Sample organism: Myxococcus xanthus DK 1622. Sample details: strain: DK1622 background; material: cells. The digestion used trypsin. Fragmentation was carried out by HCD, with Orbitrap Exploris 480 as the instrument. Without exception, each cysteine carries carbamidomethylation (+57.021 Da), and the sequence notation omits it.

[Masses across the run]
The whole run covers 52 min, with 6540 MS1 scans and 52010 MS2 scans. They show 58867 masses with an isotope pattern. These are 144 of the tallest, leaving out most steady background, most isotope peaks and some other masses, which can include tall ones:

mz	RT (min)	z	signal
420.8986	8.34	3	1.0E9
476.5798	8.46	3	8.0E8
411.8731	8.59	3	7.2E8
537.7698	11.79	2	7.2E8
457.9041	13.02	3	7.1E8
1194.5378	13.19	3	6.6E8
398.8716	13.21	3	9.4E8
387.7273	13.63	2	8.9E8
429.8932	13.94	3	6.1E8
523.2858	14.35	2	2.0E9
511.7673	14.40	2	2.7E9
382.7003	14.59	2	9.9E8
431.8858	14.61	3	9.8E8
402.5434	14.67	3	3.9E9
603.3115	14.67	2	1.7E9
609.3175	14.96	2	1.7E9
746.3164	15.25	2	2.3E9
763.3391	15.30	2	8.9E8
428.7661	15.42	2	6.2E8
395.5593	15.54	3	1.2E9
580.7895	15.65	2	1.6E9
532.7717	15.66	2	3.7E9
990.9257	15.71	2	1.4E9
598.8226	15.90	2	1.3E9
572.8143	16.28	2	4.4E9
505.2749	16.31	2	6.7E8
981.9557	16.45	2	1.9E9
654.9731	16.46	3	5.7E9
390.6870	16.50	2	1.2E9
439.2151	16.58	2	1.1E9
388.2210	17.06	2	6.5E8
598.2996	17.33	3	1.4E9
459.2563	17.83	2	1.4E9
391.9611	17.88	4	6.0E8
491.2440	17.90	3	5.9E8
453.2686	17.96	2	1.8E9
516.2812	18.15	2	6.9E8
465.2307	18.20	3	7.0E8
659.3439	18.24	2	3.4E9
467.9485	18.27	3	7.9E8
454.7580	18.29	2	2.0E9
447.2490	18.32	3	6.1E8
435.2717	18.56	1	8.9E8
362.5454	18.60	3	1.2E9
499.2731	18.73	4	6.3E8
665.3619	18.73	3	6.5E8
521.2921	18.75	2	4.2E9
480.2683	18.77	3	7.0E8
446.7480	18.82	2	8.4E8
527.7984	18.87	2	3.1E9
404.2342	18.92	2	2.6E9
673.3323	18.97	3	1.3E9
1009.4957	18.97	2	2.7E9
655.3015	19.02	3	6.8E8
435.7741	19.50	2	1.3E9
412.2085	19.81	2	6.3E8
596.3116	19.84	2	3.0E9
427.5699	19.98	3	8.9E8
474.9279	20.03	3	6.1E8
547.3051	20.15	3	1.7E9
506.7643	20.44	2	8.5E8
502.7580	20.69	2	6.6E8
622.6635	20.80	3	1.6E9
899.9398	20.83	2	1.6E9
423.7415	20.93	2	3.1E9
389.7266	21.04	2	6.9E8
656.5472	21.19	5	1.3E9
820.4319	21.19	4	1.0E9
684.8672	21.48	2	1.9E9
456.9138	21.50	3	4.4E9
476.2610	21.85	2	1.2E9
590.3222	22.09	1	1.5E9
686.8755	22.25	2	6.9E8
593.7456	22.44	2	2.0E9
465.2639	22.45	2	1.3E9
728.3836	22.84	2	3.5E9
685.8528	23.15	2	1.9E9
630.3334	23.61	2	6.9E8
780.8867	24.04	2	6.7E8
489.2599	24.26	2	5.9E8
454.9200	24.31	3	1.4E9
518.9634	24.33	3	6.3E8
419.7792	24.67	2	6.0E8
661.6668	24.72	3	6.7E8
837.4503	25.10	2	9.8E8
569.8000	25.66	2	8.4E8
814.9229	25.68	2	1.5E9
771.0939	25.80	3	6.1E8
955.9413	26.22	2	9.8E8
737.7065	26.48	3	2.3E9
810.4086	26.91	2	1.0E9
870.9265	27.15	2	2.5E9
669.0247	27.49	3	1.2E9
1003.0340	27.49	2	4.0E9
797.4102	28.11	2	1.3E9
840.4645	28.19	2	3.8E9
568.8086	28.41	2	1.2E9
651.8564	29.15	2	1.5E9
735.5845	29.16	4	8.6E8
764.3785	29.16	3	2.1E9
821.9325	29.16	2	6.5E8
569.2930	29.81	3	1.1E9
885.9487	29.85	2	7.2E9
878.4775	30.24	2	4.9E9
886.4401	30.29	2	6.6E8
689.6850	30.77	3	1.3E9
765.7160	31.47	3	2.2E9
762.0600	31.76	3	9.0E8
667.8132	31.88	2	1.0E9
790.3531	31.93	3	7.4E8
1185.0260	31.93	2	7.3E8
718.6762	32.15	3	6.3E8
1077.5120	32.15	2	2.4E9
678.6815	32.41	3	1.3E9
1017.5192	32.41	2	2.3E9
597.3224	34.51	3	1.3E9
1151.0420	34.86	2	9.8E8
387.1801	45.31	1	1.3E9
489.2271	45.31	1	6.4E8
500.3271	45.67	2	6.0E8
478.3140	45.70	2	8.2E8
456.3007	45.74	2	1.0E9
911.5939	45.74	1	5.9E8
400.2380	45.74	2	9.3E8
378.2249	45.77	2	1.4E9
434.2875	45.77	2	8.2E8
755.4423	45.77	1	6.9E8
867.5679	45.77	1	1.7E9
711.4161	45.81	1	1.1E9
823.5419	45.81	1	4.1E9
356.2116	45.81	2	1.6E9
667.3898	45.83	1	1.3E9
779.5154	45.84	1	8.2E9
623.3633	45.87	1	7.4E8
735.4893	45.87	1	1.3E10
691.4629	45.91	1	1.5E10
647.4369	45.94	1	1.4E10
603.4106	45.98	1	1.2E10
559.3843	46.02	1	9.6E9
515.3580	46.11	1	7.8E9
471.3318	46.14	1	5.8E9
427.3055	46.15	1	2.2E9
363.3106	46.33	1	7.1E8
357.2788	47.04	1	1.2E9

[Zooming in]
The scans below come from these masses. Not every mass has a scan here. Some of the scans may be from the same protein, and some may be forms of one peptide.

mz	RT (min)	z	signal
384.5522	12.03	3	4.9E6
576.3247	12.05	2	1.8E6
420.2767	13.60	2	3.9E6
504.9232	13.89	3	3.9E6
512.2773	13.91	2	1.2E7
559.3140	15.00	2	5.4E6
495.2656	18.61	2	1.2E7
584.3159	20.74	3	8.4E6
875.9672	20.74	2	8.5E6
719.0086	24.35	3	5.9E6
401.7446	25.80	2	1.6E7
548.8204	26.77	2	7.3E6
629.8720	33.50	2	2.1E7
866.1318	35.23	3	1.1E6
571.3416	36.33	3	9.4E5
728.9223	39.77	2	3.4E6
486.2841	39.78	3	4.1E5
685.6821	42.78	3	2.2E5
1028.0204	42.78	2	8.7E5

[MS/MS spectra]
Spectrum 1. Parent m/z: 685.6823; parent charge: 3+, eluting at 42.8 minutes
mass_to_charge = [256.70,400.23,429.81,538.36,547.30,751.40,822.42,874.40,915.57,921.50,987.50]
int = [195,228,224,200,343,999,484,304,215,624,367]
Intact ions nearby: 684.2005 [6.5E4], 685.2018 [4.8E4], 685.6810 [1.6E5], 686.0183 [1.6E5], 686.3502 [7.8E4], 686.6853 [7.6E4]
Matched peaks:
y4 400.23
y5 +F 547.30
y7 +GF 751.40
y8 +A 822.42
y9 +V 921.50
b8 874.40
b9 +L 987.50
Possible identities:
  ELYDAPANLFVAGFFGAPR | highly likely

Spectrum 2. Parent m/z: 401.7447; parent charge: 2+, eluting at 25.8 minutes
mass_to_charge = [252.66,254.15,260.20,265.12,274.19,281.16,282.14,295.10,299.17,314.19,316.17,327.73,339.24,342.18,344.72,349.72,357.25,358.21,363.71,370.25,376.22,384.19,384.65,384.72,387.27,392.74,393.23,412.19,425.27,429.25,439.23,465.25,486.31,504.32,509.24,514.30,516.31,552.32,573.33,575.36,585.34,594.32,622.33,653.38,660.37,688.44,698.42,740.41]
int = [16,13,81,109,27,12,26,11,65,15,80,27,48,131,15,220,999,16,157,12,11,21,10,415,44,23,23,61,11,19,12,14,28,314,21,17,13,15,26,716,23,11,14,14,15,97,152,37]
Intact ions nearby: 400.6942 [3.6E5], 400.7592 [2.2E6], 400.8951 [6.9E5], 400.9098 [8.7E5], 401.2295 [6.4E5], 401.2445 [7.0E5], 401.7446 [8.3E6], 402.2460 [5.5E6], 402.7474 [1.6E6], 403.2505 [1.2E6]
Matched peaks:
y2 +LK 260.20
y3 +P 357.25
y4 +F 504.32
y4++ 252.66
y5 +A 575.36
y6 +L 688.44
y6++ 344.72
b3 +NLA 299.17
y3-H2O 339.24
y4-H2O 486.31
b3-H2O 281.16
b3-NH3 282.14
prec-H2O++ 392.74
prec-NH3++ 393.23
internal AFP 316.17
internal FPL 358.21
internal LAFP 429.25
Possible identities:
  NLAFPLK | almost certain

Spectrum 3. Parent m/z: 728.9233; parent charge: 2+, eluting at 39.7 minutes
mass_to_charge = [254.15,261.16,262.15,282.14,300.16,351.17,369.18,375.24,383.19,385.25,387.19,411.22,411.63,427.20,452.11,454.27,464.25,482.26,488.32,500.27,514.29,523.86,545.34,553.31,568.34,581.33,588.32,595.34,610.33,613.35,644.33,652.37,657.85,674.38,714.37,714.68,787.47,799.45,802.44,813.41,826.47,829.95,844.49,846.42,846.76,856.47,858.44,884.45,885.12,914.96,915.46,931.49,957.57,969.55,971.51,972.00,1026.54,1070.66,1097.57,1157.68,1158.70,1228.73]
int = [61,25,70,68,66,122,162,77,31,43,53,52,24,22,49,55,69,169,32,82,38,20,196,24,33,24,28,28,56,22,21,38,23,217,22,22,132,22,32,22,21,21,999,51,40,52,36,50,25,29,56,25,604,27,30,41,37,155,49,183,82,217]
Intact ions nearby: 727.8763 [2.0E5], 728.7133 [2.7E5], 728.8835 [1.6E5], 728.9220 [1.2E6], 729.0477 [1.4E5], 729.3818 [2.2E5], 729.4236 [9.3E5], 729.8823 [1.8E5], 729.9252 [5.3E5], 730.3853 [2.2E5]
Matched peaks:
y2 +SR 262.15
y3 +L 375.24
y4 +L 488.32
y5 +G 545.34
y6 +E 674.38
y7 +L 787.47
y8 +G 844.49
y9 +L 957.57
y10 +L 1070.66
y11 +S 1157.68
y12 +A 1228.73
b3 +EVA 300.16
b4 +S 387.19
b5 +L 500.27
b6 +L 613.35
y8-H2O 826.47
b3-H2O 282.14
b4-H2O 369.18
b5-H2O 482.26
b6-H2O 595.34
b7-H2O 652.37
internal ASLL 385.25
Possible identities:
  EVASLLGLEGLLSR | almost certain

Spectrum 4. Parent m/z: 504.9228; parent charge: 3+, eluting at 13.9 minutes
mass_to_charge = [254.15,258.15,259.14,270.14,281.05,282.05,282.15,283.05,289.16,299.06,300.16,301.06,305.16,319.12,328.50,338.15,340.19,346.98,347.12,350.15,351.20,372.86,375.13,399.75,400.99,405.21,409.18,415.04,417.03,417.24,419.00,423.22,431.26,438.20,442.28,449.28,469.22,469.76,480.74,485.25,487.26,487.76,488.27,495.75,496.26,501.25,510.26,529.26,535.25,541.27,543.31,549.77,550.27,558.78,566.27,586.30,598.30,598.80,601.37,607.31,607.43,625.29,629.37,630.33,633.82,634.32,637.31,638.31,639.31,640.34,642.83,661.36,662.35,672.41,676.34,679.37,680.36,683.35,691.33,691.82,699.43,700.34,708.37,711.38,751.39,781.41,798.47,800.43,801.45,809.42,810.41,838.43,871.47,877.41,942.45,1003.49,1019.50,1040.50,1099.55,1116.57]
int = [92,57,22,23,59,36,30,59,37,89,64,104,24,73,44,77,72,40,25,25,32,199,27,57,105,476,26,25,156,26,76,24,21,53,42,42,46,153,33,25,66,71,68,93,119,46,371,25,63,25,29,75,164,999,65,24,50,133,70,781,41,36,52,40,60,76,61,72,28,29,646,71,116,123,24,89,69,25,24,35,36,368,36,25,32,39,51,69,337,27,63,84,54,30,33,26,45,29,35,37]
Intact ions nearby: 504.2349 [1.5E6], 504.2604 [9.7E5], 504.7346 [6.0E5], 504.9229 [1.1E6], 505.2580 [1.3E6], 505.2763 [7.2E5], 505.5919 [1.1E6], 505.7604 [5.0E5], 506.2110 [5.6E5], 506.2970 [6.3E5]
Matched peaks:
y5 679.37
y5++ 340.19
y8 +PQD 1019.50
y8++ 510.26
y9 +P 1116.57
y9++ 558.78
y10++ +P 607.31
y10+++ 405.21
y11++ +A 642.83
y12++ +D 700.34
b3 +LDA 300.16
y5-H2O 661.36
y8-H2O++ 501.25
y9-H2O++ 549.77
y9-NH3++ 550.27
y10-H2O++ 598.30
y10-NH3++ 598.80
y11-H2O++ 633.82
y12-H2O++ 691.33
y12-NH3++ 691.82
b3-H2O 282.15
internal PPQD 438.20
internal PPPQD 535.25
y11-H2O++ isotope 634.32
Possible identities:
  LDAPPPQDNSFRR | almost certain

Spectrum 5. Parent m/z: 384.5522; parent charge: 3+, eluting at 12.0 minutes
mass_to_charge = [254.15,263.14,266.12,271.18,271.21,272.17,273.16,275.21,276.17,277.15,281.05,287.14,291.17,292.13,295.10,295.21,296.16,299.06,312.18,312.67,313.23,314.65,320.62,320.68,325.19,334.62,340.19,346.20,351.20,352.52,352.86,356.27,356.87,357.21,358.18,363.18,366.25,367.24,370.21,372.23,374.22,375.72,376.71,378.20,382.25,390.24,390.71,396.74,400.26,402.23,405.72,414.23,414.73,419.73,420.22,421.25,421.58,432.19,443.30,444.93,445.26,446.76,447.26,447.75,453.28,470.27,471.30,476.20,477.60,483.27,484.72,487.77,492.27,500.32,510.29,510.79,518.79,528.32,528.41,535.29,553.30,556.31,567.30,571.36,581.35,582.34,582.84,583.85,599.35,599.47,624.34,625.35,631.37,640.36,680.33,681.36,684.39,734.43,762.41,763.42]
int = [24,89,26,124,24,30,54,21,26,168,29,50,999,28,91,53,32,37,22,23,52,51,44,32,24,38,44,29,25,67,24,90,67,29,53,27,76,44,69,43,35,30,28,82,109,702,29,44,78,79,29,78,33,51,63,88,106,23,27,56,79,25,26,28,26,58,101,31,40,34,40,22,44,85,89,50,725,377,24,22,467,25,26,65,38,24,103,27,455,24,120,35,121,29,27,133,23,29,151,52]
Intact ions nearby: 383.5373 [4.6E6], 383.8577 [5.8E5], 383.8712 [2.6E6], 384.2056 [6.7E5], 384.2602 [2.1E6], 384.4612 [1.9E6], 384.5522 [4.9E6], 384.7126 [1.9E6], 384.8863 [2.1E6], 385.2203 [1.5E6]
Matched peaks:
y3 +SGK 291.17
y4 +V 390.24
y5 +Y 553.30
y5++ 277.15
y6 +A 624.34
y6++ 312.67
y7 +G 681.36
y9++ +SA 420.22
b3 +KLA 313.23
b4 +S 400.26
b5 +A 471.30
b6 +G 528.32
b7 +A 599.35
b8 +Y 762.41
y3-H2O 273.16
y4-H2O 372.23
y5-H2O 535.29
b3-H2O 295.21
b4-H2O 382.25
b5-H2O 453.28
b7-H2O 581.35
a5 443.30
a6 500.32
a7 571.36
internal YV 263.14
internal ASAG 287.14
internal GAY 292.13
Possible identities:
  KLASAGAYVSGK | almost certain

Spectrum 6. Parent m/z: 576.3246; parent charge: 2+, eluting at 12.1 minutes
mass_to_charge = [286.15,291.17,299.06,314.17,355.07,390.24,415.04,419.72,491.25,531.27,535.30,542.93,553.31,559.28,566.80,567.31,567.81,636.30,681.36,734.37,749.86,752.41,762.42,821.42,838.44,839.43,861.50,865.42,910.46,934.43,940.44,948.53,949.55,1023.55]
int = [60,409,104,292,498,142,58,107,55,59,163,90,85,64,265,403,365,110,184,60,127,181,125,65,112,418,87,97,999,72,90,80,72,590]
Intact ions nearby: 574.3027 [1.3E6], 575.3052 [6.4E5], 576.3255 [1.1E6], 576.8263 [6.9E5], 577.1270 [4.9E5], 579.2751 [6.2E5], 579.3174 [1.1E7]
The same neutral mass as scan 5, in a different charge state and at about the same time. The peaks in common include scan 5's b8, y3, y4, y5 and y7.
Matched peaks:
y3 +SGK 291.17
y4 +V 390.24
y5 +Y 553.31
y7 +GA 681.36
y8 +A 752.41
y9 +S 839.43
y10 +A 910.46
y11 +L 1023.55
b8 762.42
b9 +V 861.50
b10 +S 948.53
y5-H2O 535.30
y8-H2O 734.37
y9-H2O 821.42
prec-NH3++ 567.81
Possible identities:
  KLASAGAYVSGK | almost certain

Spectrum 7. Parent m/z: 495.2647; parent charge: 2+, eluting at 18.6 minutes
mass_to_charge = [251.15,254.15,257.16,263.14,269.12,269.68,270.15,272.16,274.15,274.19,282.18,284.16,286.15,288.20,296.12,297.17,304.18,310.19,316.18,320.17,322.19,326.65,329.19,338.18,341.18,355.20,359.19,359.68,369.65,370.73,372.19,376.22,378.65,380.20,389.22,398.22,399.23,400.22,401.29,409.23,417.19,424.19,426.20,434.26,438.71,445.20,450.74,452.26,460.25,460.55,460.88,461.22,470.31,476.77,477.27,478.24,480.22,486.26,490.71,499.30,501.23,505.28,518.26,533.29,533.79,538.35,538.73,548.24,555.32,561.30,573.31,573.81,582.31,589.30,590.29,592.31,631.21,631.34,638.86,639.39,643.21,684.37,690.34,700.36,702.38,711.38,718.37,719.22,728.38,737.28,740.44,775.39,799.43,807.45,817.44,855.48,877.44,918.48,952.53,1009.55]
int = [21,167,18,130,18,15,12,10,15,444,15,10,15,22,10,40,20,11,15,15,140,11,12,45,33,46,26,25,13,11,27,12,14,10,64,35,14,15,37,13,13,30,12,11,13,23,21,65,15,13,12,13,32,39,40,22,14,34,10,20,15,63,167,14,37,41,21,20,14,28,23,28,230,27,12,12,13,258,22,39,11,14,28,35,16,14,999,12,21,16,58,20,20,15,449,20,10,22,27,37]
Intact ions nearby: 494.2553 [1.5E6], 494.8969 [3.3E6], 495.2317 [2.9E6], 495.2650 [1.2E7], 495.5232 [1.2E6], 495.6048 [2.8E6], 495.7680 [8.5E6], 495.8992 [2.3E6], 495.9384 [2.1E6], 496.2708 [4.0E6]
Matched peaks:
y2 +VR 274.19
y3 +D 389.22
y4 +E 518.26
y5 +L 631.34
y5++ 316.18
y6 +S 718.37
y7 +V 817.44
y7++ 409.23
y8 +T 918.48
b3 +ATV 272.16
b4 +S 359.19
y2-NH3 257.16
y3-NH3 372.19
y4-NH3 501.23
y6-H2O 700.36
y7-H2O 799.43
y7-H2O++ 400.22
y8-H2O++ 450.74
b3-H2O 254.15
b4-H2O 341.18
prec-H2O++ 486.26
internal SLED 445.20
Possible identities:
  ATVSLEDVR | almost certain
Likely interfering peptide: AHLPGGPDTTHLLR, charge 3, m/z 495.60; its peaks: y2 288.20, b3 322.19, y3 401.29, b6 533.29, y4 538.35, y5 639.39, y6 740.44, y8 952.53, y9 1009.55

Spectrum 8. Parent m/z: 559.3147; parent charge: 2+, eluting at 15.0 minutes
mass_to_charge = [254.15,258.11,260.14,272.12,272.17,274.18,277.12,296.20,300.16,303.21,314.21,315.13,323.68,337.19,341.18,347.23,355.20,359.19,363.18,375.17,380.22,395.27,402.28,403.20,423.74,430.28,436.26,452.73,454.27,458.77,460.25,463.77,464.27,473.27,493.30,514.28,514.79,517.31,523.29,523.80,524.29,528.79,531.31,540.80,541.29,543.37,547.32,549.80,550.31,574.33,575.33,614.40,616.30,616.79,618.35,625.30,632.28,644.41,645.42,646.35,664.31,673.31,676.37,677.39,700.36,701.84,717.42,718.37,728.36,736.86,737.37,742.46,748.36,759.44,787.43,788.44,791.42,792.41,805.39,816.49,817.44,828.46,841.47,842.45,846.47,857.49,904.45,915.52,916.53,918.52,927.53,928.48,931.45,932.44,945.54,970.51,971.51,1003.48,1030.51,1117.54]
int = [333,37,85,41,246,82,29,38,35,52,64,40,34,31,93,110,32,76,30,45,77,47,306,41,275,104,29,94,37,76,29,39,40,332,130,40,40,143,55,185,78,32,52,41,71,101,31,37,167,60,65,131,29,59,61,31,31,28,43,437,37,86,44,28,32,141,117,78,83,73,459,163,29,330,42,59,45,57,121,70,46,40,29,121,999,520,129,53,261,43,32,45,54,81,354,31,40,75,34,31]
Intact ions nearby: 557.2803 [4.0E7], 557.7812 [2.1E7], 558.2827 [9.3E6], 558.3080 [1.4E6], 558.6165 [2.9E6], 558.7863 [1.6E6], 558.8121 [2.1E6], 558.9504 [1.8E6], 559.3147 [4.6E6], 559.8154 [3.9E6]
Relative to scan 7, the neutral mass is about 128.10 Da heavier. Recurring here: scan 7's b4. Moved by the same mass, divided by the ion's charge: scan 7's y2 to 402.28 (y3 here), y3 to 517.31 (y4 here), y4 to 646.35 (y5 here), y5 to 759.44 (y6 here), y5++ to 380.22 (y6++ here).
Matched peaks:
y2 +RK 303.21
y3 +V 402.28
y4 +D 517.31
y5 +E 646.35
y5++ 323.68
y6 +L 759.44
y6++ 380.22
y7 +S 846.47
y7++ 423.74
y8 +V 945.54
y8++ 473.27
y9++ +T 523.80
b4 359.19
y7-H2O 828.46
y8-H2O 927.53
y8-H2O++ 464.27
y9-H2O++ 514.79
b3-H2O 254.15
b4-H2O 341.18
b5-H2O 454.27
prec-H2O++ 550.31
Possible identities:
  ATVSLEDVRK | almost certain

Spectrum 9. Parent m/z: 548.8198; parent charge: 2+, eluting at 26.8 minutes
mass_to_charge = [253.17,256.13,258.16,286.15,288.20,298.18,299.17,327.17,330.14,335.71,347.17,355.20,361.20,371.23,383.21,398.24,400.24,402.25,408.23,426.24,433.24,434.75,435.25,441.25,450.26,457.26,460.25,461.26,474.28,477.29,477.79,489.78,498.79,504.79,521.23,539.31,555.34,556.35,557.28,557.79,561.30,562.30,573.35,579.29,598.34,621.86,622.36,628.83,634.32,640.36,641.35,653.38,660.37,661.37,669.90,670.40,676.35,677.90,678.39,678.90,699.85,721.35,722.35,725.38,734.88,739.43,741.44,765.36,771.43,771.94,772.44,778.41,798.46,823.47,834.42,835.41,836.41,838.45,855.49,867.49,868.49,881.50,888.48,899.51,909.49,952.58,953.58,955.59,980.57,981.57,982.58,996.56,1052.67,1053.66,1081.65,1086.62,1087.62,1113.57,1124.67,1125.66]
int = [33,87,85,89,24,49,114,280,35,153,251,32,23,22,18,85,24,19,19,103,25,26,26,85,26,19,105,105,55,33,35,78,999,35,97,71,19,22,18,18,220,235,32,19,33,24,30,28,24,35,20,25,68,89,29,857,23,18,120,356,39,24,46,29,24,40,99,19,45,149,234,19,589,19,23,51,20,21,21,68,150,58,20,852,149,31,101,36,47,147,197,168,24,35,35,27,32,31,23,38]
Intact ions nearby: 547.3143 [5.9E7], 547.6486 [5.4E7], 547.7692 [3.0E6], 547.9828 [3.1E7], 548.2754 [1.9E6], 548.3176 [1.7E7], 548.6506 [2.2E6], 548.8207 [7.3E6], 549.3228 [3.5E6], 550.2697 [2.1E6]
Matched peaks:
y2 +LR 288.20
y3 +W 474.28
y4 +V 573.35
y5 +P 670.40
y5++ 335.71
y6 +A 741.44
y6++ 371.23
y7 +G 798.46
y8 +T 899.51
y8++ 450.26
y9 +P 996.56
y9++ 498.79
b3 +VPT 298.18
b4 +G 355.20
b5 +A 426.24
b7 +PV 622.36
y3-NH3 457.26
y4-H2O 555.34
y5-NH3 653.38
y8-H2O 881.50
y8-H2O++ 441.25
y9-H2O++ 489.78
b5-H2O 408.23
a5 398.24
prec-H2O++ 539.31
internal PTG 256.13
internal VW-CO 258.16
internal VW 286.15
internal PTGA 327.17
internal PVW 383.21
y4-H2O isotope 556.35
Possible identities:
  VPTGAPVWLR isolated at M+1 | almost certain

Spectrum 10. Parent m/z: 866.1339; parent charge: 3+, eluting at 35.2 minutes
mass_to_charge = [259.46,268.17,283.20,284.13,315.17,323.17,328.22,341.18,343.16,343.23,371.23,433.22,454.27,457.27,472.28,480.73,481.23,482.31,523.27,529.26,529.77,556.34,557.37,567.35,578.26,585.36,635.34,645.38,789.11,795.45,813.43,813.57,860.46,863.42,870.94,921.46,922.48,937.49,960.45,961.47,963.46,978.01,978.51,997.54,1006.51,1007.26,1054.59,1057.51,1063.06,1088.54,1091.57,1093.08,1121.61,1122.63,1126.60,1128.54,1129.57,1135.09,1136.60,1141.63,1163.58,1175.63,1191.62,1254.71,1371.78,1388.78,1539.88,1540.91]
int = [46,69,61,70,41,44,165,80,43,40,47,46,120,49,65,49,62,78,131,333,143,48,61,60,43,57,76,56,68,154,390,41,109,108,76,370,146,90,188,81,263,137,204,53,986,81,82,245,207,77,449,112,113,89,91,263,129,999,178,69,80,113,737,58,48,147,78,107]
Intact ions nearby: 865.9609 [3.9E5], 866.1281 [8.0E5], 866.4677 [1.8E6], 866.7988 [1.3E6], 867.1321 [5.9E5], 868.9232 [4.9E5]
Matched peaks:
y4 523.27
y8 960.45
y8++ 480.73
y9 +P 1057.51
y9++ 529.26
y10 +A 1128.54
y14++ 813.43
y15++ +D 870.94
y16++ +T 921.46
y17++ +I 978.01
y18++ +G 1006.51
y19++ +L 1063.06
y20++ +G 1091.57
y21++ +S 1135.09
y22++ +L 1191.62
b3 +TLL 328.22
b5 +SG 472.28
b6 +L 585.36
b15 1539.88
b5-H2O 454.27
b6-H2O 567.35
prec-NH3+++ 860.46
internal DAP 284.13
internal PPQ 323.17
y17++ isotope 978.51
Possible identities:
  TLLSGLGITDLRLDAPPPQDNSFR | highly likely

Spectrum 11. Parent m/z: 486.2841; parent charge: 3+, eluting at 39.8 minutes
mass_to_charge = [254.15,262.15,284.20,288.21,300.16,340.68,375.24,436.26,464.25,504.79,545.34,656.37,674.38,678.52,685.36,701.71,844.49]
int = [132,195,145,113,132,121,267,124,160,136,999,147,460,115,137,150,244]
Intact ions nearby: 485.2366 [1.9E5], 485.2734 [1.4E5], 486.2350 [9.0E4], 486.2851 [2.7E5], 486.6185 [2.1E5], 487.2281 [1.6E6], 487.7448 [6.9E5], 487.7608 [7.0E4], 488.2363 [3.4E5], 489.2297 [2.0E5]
Same neutral mass as scan 3, at another charge and at about the same time. Shared peaks include that scan's b3, y2, y3, y5, y6 and y8.
Matched peaks:
y2 +SR 262.15
y3 +L 375.24
y5 +GL 545.34
y6 +E 674.38
y8 +GL 844.49
b3 +EVA 300.16
y6-H2O 656.37
internal LLG 284.20
Possible identities:
  EVASLLGLEGLLSR | highly likely

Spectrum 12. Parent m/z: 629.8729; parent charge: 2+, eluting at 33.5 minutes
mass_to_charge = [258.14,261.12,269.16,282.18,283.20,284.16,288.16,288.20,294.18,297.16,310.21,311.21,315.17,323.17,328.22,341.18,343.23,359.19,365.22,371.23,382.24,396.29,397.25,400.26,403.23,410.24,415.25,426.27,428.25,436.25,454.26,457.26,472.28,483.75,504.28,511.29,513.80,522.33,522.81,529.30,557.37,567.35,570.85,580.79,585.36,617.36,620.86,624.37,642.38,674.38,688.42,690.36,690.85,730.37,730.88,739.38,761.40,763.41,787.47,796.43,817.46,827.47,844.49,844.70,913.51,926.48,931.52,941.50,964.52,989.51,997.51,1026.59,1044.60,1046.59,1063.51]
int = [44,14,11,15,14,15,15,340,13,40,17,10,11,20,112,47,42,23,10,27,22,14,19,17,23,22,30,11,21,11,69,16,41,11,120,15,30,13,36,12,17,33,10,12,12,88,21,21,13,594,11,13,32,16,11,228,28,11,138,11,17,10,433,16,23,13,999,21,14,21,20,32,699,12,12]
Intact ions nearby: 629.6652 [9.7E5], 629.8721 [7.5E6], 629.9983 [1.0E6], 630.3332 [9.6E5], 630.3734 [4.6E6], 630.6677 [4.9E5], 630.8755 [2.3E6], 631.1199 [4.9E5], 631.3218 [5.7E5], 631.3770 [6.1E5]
Compared with scan 10, this peptide measures about 1337.65 Da lighter. The peaks in common include scan 10's b3, b5 and b6. Shifted by that mass, divided by the ion's charge: that scan's y22++ to 522.81 (y10++ here).
Matched peaks:
y2 +LR 288.20
y3 +D 403.23
y4 +T 504.28
y5 +I 617.36
y6 +G 674.38
y7 +L 787.47
y8 +G 844.49
y9 +S 931.52
y10 +L 1044.60
y10++ 522.81
b3 +TLL 328.22
b4 +S 415.25
b5 +G 472.28
b6 +L 585.36
b7 +G 642.38
y8-NH3 827.47
y9-H2O 913.51
y9-H2O++ 457.26
y10-H2O 1026.59
y10-H2O++ 513.80
b3-H2O 310.21
b4-H2O 397.25
b5-H2O 454.26
b6-H2O 567.35
b7-H2O 624.37
prec-H2O++ 620.86
internal LSG 258.14
internal SGLG 315.17
internal LLSG 371.23
Possible identities:
  TLLSGLGITDLR | almost certain

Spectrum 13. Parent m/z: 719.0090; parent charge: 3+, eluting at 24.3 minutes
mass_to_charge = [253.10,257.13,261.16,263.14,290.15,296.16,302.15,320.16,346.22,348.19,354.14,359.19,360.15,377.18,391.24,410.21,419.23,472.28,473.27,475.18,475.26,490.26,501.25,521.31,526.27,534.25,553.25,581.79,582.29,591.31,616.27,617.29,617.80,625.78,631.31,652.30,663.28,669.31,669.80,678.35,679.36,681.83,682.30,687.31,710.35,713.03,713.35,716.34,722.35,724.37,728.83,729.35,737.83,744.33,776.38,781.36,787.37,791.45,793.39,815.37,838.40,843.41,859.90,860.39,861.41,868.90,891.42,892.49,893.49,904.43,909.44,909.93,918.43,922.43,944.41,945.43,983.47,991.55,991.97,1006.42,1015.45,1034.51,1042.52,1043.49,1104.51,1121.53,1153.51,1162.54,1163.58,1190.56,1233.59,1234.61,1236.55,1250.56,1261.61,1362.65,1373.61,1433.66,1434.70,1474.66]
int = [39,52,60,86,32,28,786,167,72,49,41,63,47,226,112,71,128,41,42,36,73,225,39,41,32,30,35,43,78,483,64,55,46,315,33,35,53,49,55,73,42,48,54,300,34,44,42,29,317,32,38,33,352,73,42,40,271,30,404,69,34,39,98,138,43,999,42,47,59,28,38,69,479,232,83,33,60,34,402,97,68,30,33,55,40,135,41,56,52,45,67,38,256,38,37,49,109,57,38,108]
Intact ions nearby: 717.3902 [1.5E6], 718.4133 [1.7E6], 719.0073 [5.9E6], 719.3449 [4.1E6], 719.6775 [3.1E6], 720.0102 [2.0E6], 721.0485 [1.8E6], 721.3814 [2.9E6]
Matched peaks:
y2 +DR 290.15
y3 +S 377.18
y4 +L 490.26
y5 +T 591.31
y5++ 296.16
y6 +M 722.35
y7 +A 793.39
y8 +E 922.43
y10 +QA 1121.53
y11 +D 1236.55
y12 +H 1373.61
y12++ 687.31
y13 +T 1474.66
y13++ 737.83
y14++ +V 787.37
y15++ +Y 868.90
y16++ +V 918.43
y17++ +F 991.97
b3 +ATF 320.16
b4 +V 419.23
b10 1162.54
b11 +A 1233.59
b13 +EA 1433.66
y3-NH3 360.15
y8-H2O 904.43
y13-H2O++ 728.83
y15-H2O++ 859.90
y15-NH3++ 860.39
y16-NH3++ 909.93
b3-H2O 302.15
a4 391.24
internal HD 253.10
internal VY 263.14
internal TFV 348.19
internal THD 354.14
internal FVY 410.21
internal YVTH 501.25
Possible identities:
  ATFVYVTHDQAEAMTLSDR | almost certain

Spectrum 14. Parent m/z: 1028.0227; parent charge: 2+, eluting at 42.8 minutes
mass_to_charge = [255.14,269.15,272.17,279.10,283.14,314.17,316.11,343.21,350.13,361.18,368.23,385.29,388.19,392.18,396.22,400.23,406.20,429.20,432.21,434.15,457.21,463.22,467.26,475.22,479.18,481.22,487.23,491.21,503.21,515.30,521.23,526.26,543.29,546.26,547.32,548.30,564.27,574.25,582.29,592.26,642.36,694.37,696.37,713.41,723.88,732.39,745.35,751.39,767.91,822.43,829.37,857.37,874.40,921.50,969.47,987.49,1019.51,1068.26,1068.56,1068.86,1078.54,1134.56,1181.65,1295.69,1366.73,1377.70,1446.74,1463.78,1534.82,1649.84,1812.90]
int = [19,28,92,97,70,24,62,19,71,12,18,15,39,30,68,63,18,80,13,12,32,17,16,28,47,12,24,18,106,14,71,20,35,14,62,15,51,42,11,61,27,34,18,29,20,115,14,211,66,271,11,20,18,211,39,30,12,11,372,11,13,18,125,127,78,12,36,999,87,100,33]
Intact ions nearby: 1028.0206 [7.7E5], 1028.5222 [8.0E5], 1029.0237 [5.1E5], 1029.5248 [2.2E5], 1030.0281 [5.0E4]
Same neutral mass as scan 1, in a different charge state and at about the same time. Recurring here: scan 1's b8, b9, y4, y7, y8 and y9.
Matched peaks:
y2 +PR 272.17
y3 +A 343.21
y4 +G 400.23
y6 +FF 694.37
y7 +G 751.39
y8 +A 822.43
y9 +V 921.50
y10 +F 1068.56
y11 +L 1181.65
y12 +N 1295.69
y13 +A 1366.73
y14 +P 1463.78
y14++ 732.39
y15 +A 1534.82
y15++ 767.91
y16 +D 1649.84
y17 +Y 1812.90
b3 +ELY 406.20
b4 +D 521.23
b5 +A 592.26
b8 +PAN 874.40
b9 +L 987.49
b10 +F 1134.56
y2-NH3 255.14
y14-NH3 1446.74
y14-NH3++ 723.88
b3-H2O 388.19
b4-H2O 503.21
b5-H2O 574.25
b8-NH3 857.37
b9-H2O 969.47
a5 564.27
prec-NH3++ 1019.51
internal YD 279.10
internal PAN 283.14
internal YDA 350.13
internal LYD 392.18
internal PANL 396.22
internal LYDA 463.22
internal PANLF 543.29
internal PANLFV 642.36
Possible identities:
  ELYDAPANLFVAGFFGAPR | almost certain

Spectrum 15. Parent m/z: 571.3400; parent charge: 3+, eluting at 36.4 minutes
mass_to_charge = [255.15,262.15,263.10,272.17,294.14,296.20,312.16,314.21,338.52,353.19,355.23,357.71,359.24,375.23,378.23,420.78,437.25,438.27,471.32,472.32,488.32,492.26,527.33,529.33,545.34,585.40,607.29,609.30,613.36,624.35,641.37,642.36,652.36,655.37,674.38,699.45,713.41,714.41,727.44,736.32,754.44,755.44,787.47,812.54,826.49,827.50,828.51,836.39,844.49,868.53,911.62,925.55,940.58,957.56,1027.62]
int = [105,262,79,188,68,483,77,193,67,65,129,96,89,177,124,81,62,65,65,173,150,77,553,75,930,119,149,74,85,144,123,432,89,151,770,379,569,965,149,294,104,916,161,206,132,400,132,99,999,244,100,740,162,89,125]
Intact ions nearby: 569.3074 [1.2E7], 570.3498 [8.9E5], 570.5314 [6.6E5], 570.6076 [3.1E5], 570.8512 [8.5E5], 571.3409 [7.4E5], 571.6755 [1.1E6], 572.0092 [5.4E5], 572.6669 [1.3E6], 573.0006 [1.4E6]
Relative to scan 3, this peptide measures about 255.17 Da heavier. Shared peaks include that scan's y2, y3, y4, y5, y6, y7, y8 and y9. Moved by the same mass: that scan's b4 to 642.36 (b6 here), b5 to 755.44 (b7 here), b6 to 868.53 (b8 here).
Matched peaks:
y2 +SR 262.15
y3 +L 375.23
y4 +L 488.32
y5 +G 545.34
y6 +E 674.38
y7 +L 787.47
y8 +G 844.49
y9 +L 957.56
b6 642.36
b7 +L 755.44
b7++ 378.23
b8 +L 868.53
b9 +G 925.55
y5-H2O 527.33
y8-H2O 826.49
b6-H2O 624.35
a7 727.44
internal SLL-H2O 296.20
internal SLL 314.21
Possible identities:
  VREVASLLGLEGLLSR | almost certain

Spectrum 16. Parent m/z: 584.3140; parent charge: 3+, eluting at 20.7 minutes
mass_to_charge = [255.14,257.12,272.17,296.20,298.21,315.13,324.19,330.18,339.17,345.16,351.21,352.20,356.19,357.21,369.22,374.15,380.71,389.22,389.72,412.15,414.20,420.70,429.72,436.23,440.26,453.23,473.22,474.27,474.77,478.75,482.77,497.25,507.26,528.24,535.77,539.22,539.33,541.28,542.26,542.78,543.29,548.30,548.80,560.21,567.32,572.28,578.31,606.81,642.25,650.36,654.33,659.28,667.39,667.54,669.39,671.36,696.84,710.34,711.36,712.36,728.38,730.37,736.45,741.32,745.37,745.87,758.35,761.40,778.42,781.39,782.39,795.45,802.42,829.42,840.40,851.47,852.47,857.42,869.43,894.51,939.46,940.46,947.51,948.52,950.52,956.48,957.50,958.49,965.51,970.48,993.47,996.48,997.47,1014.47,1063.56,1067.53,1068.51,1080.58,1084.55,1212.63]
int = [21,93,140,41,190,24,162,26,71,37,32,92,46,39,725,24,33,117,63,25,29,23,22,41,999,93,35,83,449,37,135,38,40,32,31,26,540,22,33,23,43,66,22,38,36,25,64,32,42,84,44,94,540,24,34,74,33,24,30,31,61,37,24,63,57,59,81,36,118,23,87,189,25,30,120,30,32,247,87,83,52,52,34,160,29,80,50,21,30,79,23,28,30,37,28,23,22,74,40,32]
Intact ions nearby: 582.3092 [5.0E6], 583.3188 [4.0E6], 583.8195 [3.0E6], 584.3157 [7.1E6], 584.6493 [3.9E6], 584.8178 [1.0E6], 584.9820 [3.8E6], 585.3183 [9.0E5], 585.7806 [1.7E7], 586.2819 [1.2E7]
Matched peaks:
y2 +PR 272.17
y3 +P 369.22
y4 +A 440.26
y5 +V 539.33
y6 +Q 667.39
y7 +Q 795.45
y8 +V 894.51
y10 +GE 1080.58
b3 +VVV 298.21
b5 +MN 543.29
b6 +Q 671.36
b7 +G 728.38
b8 +E 857.42
b9 +V 956.48
b10 +Q 1084.55
y2-NH3 255.14
y3-H2O 351.21
y3-NH3 352.20
y6-NH3 650.36
y7-NH3 778.42
y7-NH3++ 389.72
y10-NH3 1063.56
b6-NH3 654.33
b8-NH3 840.40
b9-NH3 939.46
b10-NH3 1067.53
a8 829.42
prec-H2O+++ 578.31
internal QQ 257.12
internal QGE 315.13
internal VVM 330.18
internal VMN 345.16
internal VQQ 356.19
internal MNQ 374.15
internal QGEV 414.20
internal VMNQ 473.22
b9-NH3 isotope 940.46
Possible identities:
  VVVMNQGEVQQVAPPR | almost certain

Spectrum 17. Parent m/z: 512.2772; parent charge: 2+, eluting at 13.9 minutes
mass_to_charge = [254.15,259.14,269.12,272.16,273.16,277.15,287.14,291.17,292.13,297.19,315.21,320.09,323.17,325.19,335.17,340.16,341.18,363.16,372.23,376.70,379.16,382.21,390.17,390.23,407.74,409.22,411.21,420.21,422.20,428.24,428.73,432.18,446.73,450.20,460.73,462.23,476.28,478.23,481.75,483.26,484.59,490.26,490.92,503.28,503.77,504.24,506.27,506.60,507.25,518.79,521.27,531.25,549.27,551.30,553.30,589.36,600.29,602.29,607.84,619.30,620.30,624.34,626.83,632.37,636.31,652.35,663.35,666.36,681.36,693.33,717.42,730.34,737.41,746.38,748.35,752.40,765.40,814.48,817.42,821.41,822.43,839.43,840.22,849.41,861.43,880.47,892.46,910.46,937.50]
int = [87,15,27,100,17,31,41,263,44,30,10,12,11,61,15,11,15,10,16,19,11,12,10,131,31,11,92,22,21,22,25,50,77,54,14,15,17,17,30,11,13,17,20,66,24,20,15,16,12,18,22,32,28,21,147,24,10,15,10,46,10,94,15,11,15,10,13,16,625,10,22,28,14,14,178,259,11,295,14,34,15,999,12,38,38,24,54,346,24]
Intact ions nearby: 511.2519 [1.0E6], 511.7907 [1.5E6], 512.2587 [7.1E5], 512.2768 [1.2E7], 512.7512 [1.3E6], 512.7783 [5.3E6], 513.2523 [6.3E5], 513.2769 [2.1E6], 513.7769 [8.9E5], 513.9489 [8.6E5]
Compared with scan 6, this peptide measures about 128.09 Da lighter. The peaks in common include scan 6's y3, y4, y5, y7, y8, y9 and y10.
Matched peaks:
y3 +SGK 291.17
y4 +V 390.23
y5 +Y 553.30
y5++ 277.15
y6 +A 624.34
y7 +G 681.36
y7++ 341.18
y8 +A 752.40
y8++ 376.70
y9 +S 839.43
y9++ 420.21
y10 +A 910.46
b3 +LAS 272.16
y4-H2O 372.23
y7-H2O 663.35
y9-H2O 821.41
y9-H2O++ 411.21
y10-H2O 892.46
y10-H2O++ 446.73
b3-H2O 254.15
b4-H2O 325.19
b5-H2O 382.21
internal ASAG 287.14
internal GAY 292.13
internal AGAY 363.16
Possible identities:
  LASAGAYVSGK | almost certain
Likely interfering peptide: YLEETVDR, charge 2, m/z 512.75; its peaks: y4 490.26, y5 619.30, y6 748.35, y7 861.43

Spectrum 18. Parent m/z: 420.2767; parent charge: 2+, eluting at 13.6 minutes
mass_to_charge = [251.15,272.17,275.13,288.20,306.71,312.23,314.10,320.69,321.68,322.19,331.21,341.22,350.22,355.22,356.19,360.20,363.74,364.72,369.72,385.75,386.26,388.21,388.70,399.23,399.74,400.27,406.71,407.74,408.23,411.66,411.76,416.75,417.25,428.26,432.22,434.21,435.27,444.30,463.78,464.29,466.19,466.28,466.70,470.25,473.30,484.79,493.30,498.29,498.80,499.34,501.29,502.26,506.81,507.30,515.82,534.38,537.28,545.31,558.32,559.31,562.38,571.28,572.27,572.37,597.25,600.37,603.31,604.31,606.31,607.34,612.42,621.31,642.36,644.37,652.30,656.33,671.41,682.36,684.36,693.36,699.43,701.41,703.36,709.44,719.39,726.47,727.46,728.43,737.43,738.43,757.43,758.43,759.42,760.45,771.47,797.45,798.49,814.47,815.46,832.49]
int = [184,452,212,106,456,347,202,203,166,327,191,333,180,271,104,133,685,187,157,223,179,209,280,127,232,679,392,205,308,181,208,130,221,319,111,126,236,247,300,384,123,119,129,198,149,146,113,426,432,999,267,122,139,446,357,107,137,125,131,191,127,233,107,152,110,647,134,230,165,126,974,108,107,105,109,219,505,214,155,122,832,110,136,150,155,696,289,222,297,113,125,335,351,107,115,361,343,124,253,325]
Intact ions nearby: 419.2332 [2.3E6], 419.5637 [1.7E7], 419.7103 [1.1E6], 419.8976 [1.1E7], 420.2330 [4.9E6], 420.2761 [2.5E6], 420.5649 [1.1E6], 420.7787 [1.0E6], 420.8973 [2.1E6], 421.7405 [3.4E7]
Matched peaks:
y2 +PR 272.17
y3 +K 400.27
y4 +V 499.34
y5 +L 612.42
y5++ 306.71
y6 +N 726.47
y6++ 363.74
b3 +INL 341.22
y6-NH3 709.44
y6-NH3++ 355.22
prec-NH3++ 411.76
Possible identities:
  INLVKPR | more likely than not

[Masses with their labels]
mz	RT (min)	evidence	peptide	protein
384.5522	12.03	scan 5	KLASAGAYVSGK	Ankyrin repeat protein (Q1DFK8)
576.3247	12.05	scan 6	KLASAGAYVSGK	Ankyrin repeat protein (Q1DFK8)
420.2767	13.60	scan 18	INLVKPR (uncertain)	Sugar ABC transporter, ATP-binding protein (Q1CW85), if the peptide is right
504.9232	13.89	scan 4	LDAPPPQDNSFRR	Ankyrin repeat protein (Q1DFK8)
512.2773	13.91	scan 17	LASAGAYVSGK	Ankyrin repeat protein (Q1DFK8)
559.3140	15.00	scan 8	ATVSLEDVRK	Sugar ABC transporter, ATP-binding protein (Q1CW85)
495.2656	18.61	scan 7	ATVSLEDVR	Sugar ABC transporter, ATP-binding protein (Q1CW85)
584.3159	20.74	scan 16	VVVMNQGEVQQVAPPR	Sugar ABC transporter, ATP-binding protein (Q1CW85)
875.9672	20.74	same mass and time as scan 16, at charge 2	VVVMNQGEVQQVAPPR	Sugar ABC transporter, ATP-binding protein (Q1CW85)
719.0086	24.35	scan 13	ATFVYVTHDQAEAMTLSDR	Sugar ABC transporter, ATP-binding protein (Q1CW85)
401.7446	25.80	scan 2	NLAFPLK	Sugar ABC transporter, ATP-binding protein (Q1CW85)
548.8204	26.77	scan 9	VPTGAPVWLR isolated at M+1	Sugar ABC transporter, ATP-binding protein (Q1CW85)
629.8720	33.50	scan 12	TLLSGLGITDLR	Ankyrin repeat protein (Q1DFK8)
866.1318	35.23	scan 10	TLLSGLGITDLRLDAPPPQDNSFR	Ankyrin repeat protein (Q1DFK8)
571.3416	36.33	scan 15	VREVASLLGLEGLLSR	Sugar ABC transporter, ATP-binding protein (Q1CW85)
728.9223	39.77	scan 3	EVASLLGLEGLLSR	Sugar ABC transporter, ATP-binding protein (Q1CW85)
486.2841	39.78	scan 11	EVASLLGLEGLLSR	Sugar ABC transporter, ATP-binding protein (Q1CW85)
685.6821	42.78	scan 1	ELYDAPANLFVAGFFGAPR	Sugar ABC transporter, ATP-binding protein (Q1CW85)
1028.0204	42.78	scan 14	ELYDAPANLFVAGFFGAPR	Sugar ABC transporter, ATP-binding protein (Q1CW85)

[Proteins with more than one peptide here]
- Scans 1, 2, 3, 7, 8, 9, 11, 13, 14, 15 and 16: 9 peptides of Sugar ABC transporter, ATP-binding protein (MXAN_7225, Q1CW85). These scans cover residues 2-11, 96-102, 115-130, 186-239 and 311-320 of its 337 residues. Scan 18 may belong here too.
- Scans 4, 5, 6, 10, 12 and 17: 5 peptides of Ankyrin repeat protein (MXAN_0285, Q1DFK8). These scans cover residues 106-142 of its 164 residues.